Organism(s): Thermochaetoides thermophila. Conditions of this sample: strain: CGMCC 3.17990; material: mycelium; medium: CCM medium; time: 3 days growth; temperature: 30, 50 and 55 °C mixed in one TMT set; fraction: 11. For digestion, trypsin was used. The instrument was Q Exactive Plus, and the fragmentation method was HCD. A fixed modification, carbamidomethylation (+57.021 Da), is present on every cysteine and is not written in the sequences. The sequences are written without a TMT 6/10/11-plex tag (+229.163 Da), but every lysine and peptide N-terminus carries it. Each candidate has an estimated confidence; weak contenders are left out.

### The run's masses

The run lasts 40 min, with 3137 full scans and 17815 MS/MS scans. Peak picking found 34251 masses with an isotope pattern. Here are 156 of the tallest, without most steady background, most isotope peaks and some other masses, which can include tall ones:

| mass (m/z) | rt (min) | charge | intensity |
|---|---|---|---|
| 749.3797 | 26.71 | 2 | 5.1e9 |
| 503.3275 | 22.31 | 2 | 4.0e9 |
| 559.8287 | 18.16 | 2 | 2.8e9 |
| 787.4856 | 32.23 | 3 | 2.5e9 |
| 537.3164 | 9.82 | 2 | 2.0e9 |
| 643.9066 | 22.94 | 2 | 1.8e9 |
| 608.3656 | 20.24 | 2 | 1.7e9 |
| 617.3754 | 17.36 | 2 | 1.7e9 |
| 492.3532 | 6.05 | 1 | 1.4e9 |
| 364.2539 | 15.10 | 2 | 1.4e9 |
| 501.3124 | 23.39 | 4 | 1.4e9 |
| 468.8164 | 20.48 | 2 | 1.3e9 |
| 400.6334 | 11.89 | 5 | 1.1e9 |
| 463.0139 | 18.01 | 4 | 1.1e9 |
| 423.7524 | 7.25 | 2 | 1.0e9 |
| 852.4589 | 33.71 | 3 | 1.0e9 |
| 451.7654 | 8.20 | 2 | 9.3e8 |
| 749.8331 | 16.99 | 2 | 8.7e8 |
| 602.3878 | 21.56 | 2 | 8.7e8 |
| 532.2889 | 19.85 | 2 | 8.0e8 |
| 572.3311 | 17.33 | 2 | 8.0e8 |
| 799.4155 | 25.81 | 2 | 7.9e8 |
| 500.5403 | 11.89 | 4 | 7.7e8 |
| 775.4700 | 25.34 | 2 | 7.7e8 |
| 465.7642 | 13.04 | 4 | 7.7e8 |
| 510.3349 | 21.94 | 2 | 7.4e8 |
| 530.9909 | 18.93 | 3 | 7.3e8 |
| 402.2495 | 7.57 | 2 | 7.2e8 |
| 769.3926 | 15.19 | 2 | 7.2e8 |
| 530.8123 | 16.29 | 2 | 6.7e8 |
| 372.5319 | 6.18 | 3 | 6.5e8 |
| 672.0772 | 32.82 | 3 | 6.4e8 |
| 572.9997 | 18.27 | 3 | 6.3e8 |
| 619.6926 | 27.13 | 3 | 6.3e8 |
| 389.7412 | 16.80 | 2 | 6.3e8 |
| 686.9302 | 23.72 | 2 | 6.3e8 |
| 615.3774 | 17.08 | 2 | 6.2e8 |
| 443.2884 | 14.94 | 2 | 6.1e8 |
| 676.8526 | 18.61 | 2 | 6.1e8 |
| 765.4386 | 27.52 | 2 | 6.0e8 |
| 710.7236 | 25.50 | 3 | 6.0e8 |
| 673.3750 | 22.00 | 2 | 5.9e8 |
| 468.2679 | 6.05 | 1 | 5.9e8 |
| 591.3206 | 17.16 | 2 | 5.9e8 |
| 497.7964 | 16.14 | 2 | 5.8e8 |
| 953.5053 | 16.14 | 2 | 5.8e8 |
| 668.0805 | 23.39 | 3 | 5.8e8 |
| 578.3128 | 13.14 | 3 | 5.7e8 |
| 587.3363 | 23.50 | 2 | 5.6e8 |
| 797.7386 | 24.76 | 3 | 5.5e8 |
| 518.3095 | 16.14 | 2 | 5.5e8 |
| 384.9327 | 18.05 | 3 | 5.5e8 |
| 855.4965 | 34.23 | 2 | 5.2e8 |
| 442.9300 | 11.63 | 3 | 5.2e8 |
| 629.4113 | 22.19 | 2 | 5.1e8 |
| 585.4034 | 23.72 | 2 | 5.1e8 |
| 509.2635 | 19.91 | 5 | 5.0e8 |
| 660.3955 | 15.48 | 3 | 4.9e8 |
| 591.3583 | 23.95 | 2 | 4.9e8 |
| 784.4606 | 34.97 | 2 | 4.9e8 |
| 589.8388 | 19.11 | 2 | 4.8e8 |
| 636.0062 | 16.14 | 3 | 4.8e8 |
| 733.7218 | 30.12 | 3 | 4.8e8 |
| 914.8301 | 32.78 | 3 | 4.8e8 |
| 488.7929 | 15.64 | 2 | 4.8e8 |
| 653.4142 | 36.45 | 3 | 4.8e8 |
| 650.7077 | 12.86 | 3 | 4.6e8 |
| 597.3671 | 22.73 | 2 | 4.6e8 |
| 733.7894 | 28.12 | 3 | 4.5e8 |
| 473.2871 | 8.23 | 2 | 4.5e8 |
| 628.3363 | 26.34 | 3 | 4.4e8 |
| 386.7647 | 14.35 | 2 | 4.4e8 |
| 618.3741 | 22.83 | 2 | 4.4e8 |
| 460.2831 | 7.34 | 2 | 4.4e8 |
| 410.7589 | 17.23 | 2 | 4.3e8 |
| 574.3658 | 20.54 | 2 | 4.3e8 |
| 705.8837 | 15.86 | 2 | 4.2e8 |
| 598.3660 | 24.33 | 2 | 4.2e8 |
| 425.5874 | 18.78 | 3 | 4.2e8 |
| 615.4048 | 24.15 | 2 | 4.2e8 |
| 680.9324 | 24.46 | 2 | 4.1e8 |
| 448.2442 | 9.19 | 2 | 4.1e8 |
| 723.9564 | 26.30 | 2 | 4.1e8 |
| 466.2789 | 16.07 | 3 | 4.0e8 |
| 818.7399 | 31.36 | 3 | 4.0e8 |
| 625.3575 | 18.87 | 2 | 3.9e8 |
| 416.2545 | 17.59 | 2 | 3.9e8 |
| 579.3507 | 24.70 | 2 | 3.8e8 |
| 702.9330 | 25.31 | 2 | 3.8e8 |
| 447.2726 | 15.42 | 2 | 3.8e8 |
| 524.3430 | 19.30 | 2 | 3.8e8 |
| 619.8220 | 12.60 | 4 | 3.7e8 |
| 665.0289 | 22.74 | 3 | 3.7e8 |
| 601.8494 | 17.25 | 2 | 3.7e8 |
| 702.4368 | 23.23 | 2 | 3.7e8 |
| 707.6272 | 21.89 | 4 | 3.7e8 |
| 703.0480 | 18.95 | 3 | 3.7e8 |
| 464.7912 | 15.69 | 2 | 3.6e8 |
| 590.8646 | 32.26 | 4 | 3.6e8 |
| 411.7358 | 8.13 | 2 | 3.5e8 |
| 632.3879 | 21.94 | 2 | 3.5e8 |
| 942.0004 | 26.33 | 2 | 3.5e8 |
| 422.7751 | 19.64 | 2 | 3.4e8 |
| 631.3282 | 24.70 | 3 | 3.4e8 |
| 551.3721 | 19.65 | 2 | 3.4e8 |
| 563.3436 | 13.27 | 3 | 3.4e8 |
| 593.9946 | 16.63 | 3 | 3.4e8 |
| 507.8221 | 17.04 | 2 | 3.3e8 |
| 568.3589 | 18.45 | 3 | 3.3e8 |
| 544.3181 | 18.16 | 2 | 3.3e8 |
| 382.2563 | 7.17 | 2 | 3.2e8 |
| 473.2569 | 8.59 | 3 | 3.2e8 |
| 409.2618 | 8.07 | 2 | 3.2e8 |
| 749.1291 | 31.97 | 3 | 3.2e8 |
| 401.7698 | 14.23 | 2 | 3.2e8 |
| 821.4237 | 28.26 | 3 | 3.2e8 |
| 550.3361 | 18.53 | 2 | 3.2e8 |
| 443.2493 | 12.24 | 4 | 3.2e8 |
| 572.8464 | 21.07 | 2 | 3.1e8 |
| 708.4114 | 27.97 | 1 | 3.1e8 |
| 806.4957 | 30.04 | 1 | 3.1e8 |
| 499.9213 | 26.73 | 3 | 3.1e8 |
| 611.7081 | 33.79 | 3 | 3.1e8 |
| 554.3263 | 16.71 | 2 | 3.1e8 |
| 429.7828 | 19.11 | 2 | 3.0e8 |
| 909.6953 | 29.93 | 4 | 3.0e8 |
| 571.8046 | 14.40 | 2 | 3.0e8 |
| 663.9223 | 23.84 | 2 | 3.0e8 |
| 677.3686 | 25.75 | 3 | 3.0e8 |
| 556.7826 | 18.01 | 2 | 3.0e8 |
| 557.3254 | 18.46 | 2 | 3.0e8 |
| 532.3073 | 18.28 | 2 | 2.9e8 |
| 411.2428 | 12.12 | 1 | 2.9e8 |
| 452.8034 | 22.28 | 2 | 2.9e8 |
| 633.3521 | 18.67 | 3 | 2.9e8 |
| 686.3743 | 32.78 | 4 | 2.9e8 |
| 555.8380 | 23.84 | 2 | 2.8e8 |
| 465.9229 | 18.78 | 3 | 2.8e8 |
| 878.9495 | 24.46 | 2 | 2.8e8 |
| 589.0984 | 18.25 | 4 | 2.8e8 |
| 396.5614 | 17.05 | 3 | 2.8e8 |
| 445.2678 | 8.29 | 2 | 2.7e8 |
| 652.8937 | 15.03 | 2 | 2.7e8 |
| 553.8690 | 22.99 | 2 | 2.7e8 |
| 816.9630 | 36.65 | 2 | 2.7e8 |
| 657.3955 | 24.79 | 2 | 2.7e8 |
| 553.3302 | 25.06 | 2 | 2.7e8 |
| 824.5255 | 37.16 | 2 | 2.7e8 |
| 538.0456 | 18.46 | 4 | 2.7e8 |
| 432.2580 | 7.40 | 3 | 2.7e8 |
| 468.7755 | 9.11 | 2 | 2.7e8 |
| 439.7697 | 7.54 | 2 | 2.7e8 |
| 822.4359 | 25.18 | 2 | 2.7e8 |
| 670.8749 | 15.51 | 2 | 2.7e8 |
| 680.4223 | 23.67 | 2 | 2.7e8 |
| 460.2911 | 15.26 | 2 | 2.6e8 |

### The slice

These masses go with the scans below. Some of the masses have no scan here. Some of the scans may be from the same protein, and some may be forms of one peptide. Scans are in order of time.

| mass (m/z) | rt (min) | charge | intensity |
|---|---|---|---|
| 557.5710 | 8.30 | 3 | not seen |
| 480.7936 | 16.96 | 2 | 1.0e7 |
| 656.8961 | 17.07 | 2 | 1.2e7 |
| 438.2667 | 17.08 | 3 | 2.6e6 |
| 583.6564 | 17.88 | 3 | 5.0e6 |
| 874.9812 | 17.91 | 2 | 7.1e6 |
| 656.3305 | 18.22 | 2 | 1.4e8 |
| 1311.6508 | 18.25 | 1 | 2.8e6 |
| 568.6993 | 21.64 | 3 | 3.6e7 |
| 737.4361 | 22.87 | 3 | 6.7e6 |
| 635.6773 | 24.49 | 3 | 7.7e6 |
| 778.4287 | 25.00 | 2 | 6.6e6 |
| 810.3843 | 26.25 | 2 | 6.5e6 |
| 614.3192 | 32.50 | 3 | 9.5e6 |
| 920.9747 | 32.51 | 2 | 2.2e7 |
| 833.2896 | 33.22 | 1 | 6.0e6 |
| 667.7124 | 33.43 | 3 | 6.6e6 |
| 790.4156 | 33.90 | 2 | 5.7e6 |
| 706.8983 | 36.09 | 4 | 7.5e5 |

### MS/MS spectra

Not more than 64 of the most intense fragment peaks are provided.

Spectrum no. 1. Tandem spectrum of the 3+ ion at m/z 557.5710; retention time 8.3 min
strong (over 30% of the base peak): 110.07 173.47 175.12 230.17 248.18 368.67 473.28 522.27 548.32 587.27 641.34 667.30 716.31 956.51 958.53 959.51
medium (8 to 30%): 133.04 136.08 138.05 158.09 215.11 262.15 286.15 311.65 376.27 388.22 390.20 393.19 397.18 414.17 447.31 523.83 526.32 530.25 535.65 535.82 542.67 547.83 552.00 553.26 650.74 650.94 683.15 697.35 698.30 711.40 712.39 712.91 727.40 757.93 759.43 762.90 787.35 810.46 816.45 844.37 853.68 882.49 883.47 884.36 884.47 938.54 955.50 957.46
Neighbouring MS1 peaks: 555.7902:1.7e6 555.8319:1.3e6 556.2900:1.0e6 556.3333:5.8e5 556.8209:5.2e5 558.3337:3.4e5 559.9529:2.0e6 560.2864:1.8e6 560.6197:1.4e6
Fragment assignments: none made
Call: unassigned

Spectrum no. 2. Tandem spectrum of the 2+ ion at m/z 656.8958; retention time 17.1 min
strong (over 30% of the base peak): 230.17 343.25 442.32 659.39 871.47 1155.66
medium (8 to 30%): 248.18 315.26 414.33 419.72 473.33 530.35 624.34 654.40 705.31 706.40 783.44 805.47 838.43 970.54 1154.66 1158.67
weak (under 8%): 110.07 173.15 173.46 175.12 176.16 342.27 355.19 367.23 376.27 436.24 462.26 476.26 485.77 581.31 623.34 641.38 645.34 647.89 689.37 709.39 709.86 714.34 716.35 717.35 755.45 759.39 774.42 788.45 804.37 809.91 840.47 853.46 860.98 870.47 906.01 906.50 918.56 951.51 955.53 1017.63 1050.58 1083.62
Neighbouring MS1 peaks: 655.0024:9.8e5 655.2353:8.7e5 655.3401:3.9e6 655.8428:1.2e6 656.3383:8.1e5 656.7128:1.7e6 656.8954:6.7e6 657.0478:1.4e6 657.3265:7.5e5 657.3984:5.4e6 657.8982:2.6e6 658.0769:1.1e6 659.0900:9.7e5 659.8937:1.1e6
Fragment assignments: 376.27 y1, 473.33 y2, 530.35 y3, 659.39 y4, 774.42 y5, 871.47 y6, 436.24 y6^2, 970.54 y7, 485.77 y7^2, 343.25 b1, 442.32 b2, 654.40 b4, 783.44 b5, 840.47 b6, 641.38 y4-H2O, 853.46 y6-H2O, 315.26 a1, 414.33 a2, 755.45 a5, 647.89 precursor-H2O^2, 230.17 cleaved tag
Call: IVPDEGPK (confidence 99%)
Source protein: Uncharacterized protein (CTHT_0025920, G0S692, Chaetomium thermophilum)

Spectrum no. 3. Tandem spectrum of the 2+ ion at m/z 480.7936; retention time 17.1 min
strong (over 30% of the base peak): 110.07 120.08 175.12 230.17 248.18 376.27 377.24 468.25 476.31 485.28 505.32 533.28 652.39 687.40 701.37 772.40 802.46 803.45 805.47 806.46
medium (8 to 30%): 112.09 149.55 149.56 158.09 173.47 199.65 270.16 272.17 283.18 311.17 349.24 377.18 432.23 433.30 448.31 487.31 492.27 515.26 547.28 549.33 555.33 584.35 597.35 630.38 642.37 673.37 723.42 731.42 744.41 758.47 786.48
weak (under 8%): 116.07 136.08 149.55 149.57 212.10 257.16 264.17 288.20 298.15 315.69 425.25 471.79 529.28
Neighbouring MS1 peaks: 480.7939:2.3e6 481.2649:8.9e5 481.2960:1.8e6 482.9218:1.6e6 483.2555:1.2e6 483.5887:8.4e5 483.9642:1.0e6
Fragment assignments: 175.12 y1, 485.28 y5, 584.35 y6, 377.24 b1, 476.31 b2, 630.38 b4, 687.40 b5, 786.48 b6, 158.09 y1-NH3, 257.16 y2-NH3, 468.25 y5-NH3, 349.24 a1, 448.31 a2, 758.47 a6, 471.79 precursor-H2O^2, 212.10 int PGG, 311.17 int VPGG, 112.09 imm R-NH3, 120.08 imm F, 230.17 cleaved tag
Call: FVPGGVR (confidence 95%)
Source protein: Uncharacterized protein (CTHT_0005740, G0RY80, Chaetomium thermophilum)

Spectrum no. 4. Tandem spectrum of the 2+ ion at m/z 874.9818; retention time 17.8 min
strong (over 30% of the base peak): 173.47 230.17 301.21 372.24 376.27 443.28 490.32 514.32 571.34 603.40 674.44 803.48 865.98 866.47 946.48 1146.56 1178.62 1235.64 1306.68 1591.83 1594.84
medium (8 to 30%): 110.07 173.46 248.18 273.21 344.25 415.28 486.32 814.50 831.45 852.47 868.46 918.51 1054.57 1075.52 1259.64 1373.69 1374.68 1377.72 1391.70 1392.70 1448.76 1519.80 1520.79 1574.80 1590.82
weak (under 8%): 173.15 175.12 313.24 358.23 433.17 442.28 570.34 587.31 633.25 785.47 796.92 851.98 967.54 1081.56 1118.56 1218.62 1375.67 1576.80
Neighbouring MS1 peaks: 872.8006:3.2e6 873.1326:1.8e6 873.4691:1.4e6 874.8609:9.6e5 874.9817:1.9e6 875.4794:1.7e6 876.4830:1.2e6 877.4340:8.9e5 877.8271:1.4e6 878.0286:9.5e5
Fragment assignments: 376.27 y1, 490.32 y2, 603.40 y3, 674.44 y4, 803.48 y5, 918.51 y6, 1081.56 y7, 1178.62 y8, 1235.64 y9, 1306.68 y10, 1377.72 y11, 1448.76 y12, 301.21 b1, 372.24 b2, 443.28 b3, 514.32 b4, 571.34 b5, 831.45 b7, 946.48 b8, 1075.52 b9, 1146.56 b10, 1259.64 b11, 1373.69 b12, 785.47 y5-H2O, 1218.62 y9-NH3, 273.21 a1, 344.25 a2, 415.28 a3, 486.32 a4, 1118.56 a10, 865.98 precursor-H2O^2, 866.47 precursor-NH3^2, 433.17 int GPYD, 230.17 cleaved tag
Call: AAAAGPYDEAINK (confidence 99%)
Source protein: Class E vacuolar protein-sorting machinery protein HSE1 (CTHT_0042300, G0SAH4, Chaetomium thermophilum)

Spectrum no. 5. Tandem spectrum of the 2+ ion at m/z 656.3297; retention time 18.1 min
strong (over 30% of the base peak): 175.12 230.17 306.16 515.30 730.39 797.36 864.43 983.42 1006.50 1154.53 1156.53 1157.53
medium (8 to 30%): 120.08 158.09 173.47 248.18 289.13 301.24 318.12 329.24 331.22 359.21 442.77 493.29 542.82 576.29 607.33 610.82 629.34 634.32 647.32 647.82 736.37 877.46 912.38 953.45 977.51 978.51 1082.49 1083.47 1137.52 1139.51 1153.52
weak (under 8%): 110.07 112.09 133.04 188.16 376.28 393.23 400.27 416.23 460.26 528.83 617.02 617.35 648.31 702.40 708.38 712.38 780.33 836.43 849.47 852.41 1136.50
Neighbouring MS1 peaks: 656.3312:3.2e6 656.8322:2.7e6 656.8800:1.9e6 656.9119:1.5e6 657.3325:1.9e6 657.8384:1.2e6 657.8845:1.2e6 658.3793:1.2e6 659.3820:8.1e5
Fragment assignments: 175.12 y1, 576.29 y4, 852.41 y6, 953.45 y7, 359.21 b1, 460.26 b2, 607.33 b3, 736.37 b4, 864.43 b5, 977.51 b6, 158.09 y1-NH3, 318.12 y2-NH3, 331.22 a1, 708.38 a4, 836.43 a5, 647.32 precursor-H2O^2, 647.82 precursor-NH3^2, 112.09 imm R-NH3, 120.08 imm F, 133.04 imm C(cam), 230.17 cleaved tag, 978.51 b6+i
Call: ETFEQLCR (confidence 99%)
Source protein: Clavaminate synthase-like protein (CTHT_0054980, G0SBW0, Chaetomium thermophilum)

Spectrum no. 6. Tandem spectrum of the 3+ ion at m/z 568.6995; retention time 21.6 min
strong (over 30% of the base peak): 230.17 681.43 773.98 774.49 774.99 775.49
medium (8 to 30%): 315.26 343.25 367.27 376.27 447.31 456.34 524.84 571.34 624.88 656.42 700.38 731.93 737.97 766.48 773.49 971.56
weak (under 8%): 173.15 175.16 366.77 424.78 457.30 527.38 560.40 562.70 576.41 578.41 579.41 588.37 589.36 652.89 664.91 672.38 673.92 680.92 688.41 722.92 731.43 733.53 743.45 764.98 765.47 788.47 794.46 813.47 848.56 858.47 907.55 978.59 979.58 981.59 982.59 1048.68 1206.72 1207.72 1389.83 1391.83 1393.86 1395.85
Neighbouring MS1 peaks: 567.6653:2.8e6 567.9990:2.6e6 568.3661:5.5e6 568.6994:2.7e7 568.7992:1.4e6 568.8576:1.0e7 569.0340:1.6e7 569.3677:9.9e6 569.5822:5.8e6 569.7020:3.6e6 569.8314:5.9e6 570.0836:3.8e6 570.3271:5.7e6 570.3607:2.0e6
Fragment assignments: 376.27 y1, 733.53 y2, 367.27 y2^2, 848.56 y3, 424.78 y3^2, 1048.68 y5, 524.84 y5^2, 589.36 y6^2, 624.88 y7^2, 681.43 y8^2, 343.25 b1, 456.34 b2, 527.38 b3, 656.42 b4, 743.45 b5, 971.56 b7, 664.91 b8^2, 315.26 a1, 562.70 precursor-H2O^3, 230.17 cleaved tag
Call: ILAESLDKK (confidence 99%)
Source protein: Nucleolar protein 56 (CTHT_0018510, G0S2U4, Chaetomium thermophilum)

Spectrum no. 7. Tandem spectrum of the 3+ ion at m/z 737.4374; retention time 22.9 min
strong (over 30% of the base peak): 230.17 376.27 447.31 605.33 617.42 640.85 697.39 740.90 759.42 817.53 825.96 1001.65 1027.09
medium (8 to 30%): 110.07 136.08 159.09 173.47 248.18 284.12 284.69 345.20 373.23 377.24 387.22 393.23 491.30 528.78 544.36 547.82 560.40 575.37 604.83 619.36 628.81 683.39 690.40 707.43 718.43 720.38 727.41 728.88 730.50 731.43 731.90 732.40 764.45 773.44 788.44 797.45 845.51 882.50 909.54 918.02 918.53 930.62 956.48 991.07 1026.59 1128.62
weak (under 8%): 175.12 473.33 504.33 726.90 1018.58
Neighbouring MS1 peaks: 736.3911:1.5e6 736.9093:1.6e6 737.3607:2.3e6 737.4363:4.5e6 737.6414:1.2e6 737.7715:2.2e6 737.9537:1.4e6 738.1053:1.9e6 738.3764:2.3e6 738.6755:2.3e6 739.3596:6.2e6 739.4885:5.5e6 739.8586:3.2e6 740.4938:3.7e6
Fragment assignments: 376.27 y1, 447.31 y2, 560.40 y3, 617.42 y4, 730.50 y5, 817.53 y6, 930.62 y7, 1001.65 y8, 845.51 y12^2, 909.54 y13^2, 393.23 b1, 547.82 b5^2, 605.33 b6^2, 640.85 b7^2, 697.39 b8^2, 740.90 b9^2, 797.45 b10^2, 825.96 b11^2, 882.50 b12^2, 918.02 b13^2, 731.90 b9-H2O^2, 732.40 b9-NH3^2, 788.44 b10-H2O^2, 731.43 precursor-H2O^3, 136.08 imm Y, 230.17 cleaved tag
Call: YQSKEDALSLGIAK (confidence 99%)
Source protein: Endo-1,3(4)-beta-glucanase-like protein (CTHT_0052110, G0SDK5, Chaetomium thermophilum)

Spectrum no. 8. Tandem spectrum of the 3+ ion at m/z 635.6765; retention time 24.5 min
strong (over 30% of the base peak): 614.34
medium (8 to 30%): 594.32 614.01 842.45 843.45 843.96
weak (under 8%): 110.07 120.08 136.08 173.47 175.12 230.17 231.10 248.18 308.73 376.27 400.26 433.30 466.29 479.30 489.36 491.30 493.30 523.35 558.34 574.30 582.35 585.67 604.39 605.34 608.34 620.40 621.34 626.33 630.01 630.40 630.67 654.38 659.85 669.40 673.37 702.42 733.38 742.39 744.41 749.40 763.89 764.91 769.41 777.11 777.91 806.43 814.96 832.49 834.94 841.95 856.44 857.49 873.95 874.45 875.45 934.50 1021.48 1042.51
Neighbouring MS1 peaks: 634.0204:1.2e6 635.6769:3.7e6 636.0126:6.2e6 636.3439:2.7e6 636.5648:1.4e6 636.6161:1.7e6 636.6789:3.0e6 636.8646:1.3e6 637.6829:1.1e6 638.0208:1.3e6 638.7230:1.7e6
Fragment assignments: 376.27 y1, 523.35 y2, 654.38 y3, 769.41 y4, 856.44 y5, 1042.51 y6, 764.91 y8^2, 626.33 b6^2, 614.34 precursor-CH4SO^3, 630.01 precursor-NH3^3, 120.08 imm F, 230.17 cleaved tag
Call: M[Oxidation]KEWSDMFK (confidence 90%)
Source protein: Class E vacuolar protein-sorting machinery protein HSE1 (CTHT_0042300, G0SAH4, Chaetomium thermophilum)

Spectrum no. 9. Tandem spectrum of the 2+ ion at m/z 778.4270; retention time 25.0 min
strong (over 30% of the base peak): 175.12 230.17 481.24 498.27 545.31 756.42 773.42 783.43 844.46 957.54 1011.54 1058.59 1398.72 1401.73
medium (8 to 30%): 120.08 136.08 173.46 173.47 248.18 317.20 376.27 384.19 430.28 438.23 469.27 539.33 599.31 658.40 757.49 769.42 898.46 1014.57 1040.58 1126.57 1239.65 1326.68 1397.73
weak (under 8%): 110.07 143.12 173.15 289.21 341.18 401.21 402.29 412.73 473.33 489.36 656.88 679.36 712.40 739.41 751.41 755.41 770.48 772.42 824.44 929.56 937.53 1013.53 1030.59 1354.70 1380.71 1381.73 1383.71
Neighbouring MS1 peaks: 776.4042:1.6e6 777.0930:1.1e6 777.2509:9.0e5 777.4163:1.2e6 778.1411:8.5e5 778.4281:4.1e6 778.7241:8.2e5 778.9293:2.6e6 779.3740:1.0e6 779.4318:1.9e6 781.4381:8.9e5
Fragment assignments: 175.12 y1, 401.21 y3, 498.27 y4, 599.31 y5, 712.40 y6, 783.43 y7, 898.46 y8, 1011.54 y9, 1126.57 y10, 1239.65 y11, 317.20 b1, 430.28 b2, 545.31 b3, 658.40 b4, 773.42 b5, 844.46 b6, 957.54 b7, 1058.59 b8, 1381.73 b11, 384.19 y3-NH3, 481.24 y4-NH3, 755.41 b5-H2O, 1040.58 b8-H2O, 289.21 a1, 402.29 a2, 1030.59 a8, 769.42 precursor-H2O^2, 230.17 cleaved tag
Call: SLDIDALTPPER (confidence 99%)
Source protein: C2H2-type domain-containing protein (CTHT_0031440, G0S4L6, Chaetomium thermophilum)

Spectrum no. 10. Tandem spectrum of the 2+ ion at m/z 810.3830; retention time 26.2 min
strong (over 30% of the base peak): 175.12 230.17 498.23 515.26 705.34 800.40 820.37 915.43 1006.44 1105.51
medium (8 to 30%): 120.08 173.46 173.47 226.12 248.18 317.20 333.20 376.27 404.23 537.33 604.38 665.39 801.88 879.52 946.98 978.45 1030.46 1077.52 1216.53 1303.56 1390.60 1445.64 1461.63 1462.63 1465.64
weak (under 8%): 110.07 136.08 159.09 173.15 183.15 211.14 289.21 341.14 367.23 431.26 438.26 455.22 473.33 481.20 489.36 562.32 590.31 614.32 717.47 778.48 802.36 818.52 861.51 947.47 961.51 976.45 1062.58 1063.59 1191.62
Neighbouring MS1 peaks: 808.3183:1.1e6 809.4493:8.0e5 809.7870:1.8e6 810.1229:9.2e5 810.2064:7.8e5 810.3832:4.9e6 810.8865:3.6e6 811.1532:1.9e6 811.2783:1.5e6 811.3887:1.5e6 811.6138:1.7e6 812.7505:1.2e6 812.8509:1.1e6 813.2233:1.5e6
Fragment assignments: 175.12 y1, 515.26 y4, 614.32 y5, 800.40 y6, 915.43 y7, 1030.46 y8, 1216.53 y9, 1303.56 y10, 317.20 b1, 404.23 b2, 590.31 b3, 705.34 b4, 820.37 b5, 1006.44 b6, 1105.51 b7, 1445.64 b10, 498.23 y4-NH3, 289.21 a1, 562.32 a3, 978.45 a6, 1077.52 a7, 226.12 int PQ, 341.14 int PQD, 159.09 imm W, 230.17 cleaved tag
Call: SSWDDWVPQDR (confidence 99%)
Source protein: Chromatin modification-related protein EAF3 (CTHT_0015920, G0S243, Chaetomium thermophilum)

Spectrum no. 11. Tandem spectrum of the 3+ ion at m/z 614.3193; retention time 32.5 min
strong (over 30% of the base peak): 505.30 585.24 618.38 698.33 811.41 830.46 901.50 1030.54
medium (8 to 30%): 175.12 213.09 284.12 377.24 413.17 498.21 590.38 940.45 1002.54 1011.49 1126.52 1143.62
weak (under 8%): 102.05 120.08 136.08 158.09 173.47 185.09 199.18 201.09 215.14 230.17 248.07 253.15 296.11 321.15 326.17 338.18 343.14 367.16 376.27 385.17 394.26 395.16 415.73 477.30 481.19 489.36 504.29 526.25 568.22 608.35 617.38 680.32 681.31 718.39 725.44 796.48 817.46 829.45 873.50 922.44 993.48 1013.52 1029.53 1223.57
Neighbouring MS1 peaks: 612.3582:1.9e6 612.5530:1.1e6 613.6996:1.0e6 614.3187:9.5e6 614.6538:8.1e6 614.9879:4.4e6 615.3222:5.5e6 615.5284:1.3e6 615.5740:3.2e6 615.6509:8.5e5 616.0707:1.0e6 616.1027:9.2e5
Fragment assignments: 175.12 y1, 338.18 y2, 498.21 y3, 585.24 y4, 698.33 y5, 811.41 y6, 940.45 y7, 1011.49 y8, 1126.52 y9, 1223.57 y10, 377.24 b1, 505.30 b2, 618.38 b3, 830.46 b5, 901.50 b6, 1030.54 b7, 1143.62 b8, 158.09 y1-NH3, 321.15 y2-NH3, 481.19 y3-NH3, 568.22 y4-NH3, 284.12 y4-H2O^2, 680.32 y5-H2O, 681.31 y5-NH3, 922.44 y7-H2O, 993.48 y8-H2O, 477.30 a2, 590.38 a3, 873.50 a6, 1002.54 a7, 185.09 int PD-CO, 201.09 int AE, 213.09 int PD, 248.07 int SC, 326.17 int LPD, 413.17 int PDAE, 526.25 int PDAEL, 102.05 imm E, 120.08 imm F, 136.08 imm Y, 230.17 cleaved tag
Call: FQLPDAELLSCYR (confidence 99%)
Source protein: CENP-V/GFA domain-containing protein (CTHT_0058930, G0SCZ6, Chaetomium thermophilum)

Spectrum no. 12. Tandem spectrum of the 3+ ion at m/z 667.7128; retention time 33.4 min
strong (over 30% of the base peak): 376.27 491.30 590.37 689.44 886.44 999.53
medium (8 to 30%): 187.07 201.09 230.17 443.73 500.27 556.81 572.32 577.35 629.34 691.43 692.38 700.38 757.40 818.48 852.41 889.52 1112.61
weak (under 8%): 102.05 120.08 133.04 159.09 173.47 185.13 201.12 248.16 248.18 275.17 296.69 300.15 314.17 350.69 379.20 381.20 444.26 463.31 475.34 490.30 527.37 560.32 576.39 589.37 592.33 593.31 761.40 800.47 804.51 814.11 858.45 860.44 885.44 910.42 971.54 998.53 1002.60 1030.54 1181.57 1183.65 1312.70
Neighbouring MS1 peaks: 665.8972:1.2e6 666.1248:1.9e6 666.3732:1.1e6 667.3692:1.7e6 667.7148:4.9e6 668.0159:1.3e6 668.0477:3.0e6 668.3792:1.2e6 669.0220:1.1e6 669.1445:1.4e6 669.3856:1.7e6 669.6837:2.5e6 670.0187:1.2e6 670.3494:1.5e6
Fragment assignments: 376.27 y1, 491.30 y2, 590.37 y3, 689.44 y4, 818.48 y5, 889.52 y6, 1002.60 y7, 444.26 b2, 572.32 b3, 629.34 b4, 700.38 b5, 757.40 b6, 886.44 b7, 999.53 b8, 1112.61 b9, 1183.65 b10, 1312.70 b11, 800.47 y5-H2O, 858.45 a7, 971.54 a8, 185.13 int LA, 187.07 int GE, 201.09 int AE, 300.15 int GEL, 314.17 int LAE, 102.05 imm E, 230.17 cleaved tag
Call: DVQGAGELLAEVVDK (confidence 99%)
Source protein: Uncharacterized protein (CTHT_0025950, G0S695, Chaetomium thermophilum)

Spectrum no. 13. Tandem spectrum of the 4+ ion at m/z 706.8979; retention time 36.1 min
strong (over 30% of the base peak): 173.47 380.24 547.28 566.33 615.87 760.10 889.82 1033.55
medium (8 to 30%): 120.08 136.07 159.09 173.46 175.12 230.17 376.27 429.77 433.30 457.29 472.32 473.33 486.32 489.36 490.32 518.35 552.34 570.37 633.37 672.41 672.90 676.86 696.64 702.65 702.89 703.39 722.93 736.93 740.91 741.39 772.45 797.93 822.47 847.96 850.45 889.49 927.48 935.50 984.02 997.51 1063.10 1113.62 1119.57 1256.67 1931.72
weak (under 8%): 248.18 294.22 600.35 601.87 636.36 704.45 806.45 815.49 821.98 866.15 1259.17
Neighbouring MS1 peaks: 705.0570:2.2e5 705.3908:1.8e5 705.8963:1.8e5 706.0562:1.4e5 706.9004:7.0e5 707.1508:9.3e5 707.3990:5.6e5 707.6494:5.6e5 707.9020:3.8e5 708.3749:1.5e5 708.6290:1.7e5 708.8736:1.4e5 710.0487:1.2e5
Fragment assignments: 175.12 y1, 547.28 y3, 676.86 y8^2, 741.39 y9^2, 797.93 y10^2, 927.48 y12^2, 984.02 y13^2, 1033.55 y14^2, 1119.57 y16^2, 294.22 b1^2, 380.24 b3^2, 429.77 b4^2, 486.32 b5^2, 566.33 b6^2, 615.87 b7^2, 672.41 b8^2, 736.93 b9^2, 772.45 b10^2, 821.98 b11^2, 760.10 b14^3, 702.65 precursor-NH3^4, 636.36 int YKD, 136.07 imm Y, 159.09 imm W, 230.17 cleaved tag, 672.90 b8^2+i, 702.89 precursor-NH3^4+i
Call: KGDVICVLEAVYKDWWR (confidence 99%)
Source protein: Class E vacuolar protein-sorting machinery protein HSE1 (CTHT_0042300, G0SAH4, Chaetomium thermophilum)

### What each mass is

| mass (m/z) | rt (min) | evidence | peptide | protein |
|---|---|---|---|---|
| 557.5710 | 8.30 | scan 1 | no label | - |
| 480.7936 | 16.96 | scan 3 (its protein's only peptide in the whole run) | FVPGGVR | Uncharacterized protein (G0RY80) (rests on one peptide) |
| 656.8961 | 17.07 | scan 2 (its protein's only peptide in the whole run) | IVPDEGPK | Uncharacterized protein (G0S692) (rests on one peptide) |
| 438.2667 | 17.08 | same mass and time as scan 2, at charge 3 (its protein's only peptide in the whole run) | IVPDEGPK | Uncharacterized protein (G0S692) (rests on one peptide) |
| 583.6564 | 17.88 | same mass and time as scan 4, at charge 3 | AAAAGPYDEAINK | Class E vacuolar protein-sorting machinery protein HSE1 (G0SAH4) |
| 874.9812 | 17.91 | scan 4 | AAAAGPYDEAINK | Class E vacuolar protein-sorting machinery protein HSE1 (G0SAH4) |
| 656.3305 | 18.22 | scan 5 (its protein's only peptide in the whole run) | ETFEQLCR | Clavaminate synthase-like protein (G0SBW0) (rests on one peptide) |
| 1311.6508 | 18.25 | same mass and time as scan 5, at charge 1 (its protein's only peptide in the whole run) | ETFEQLCR | Clavaminate synthase-like protein (G0SBW0) (rests on one peptide) |
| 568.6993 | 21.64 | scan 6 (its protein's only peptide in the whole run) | ILAESLDKK | Nucleolar protein 56 (G0S2U4) (rests on one peptide) |
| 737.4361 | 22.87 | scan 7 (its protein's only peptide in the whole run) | YQSKEDALSLGIAK | Endo-1,3(4)-beta-glucanase-like protein (G0SDK5) (rests on one peptide) |
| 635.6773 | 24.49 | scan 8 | M[Oxidation]KEWSDMFK | Class E vacuolar protein-sorting machinery protein HSE1 (G0SAH4) |
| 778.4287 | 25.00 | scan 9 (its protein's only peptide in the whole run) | SLDIDALTPPER | C2H2-type domain-containing protein (G0S4L6) (rests on one peptide) |
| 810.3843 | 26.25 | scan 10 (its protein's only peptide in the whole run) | SSWDDWVPQDR | Chromatin modification-related protein EAF3 (G0S243) (rests on one peptide) |
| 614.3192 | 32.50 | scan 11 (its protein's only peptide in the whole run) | FQLPDAELLSCYR | CENP-V/GFA domain-containing protein (G0SCZ6) (rests on one peptide) |
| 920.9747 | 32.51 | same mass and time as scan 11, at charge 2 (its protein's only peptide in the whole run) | FQLPDAELLSCYR | CENP-V/GFA domain-containing protein (G0SCZ6) (rests on one peptide) |
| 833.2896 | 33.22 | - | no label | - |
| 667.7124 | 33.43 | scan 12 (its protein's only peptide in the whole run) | DVQGAGELLAEVVDK | Uncharacterized protein (G0S695) (rests on one peptide) |
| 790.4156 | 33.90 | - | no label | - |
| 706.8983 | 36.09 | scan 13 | KGDVICVLEAVYKDWWR | Class E vacuolar protein-sorting machinery protein HSE1 (G0SAH4) |

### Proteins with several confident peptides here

- Scans 4, 8 and 13: 3 peptides of Class E vacuolar protein-sorting machinery protein HSE1 (CTHT_0042300, G0SAH4, Chaetomium thermophilum). These scans cover residues 4-16, 115-123 and 249-265 of its 696 residues.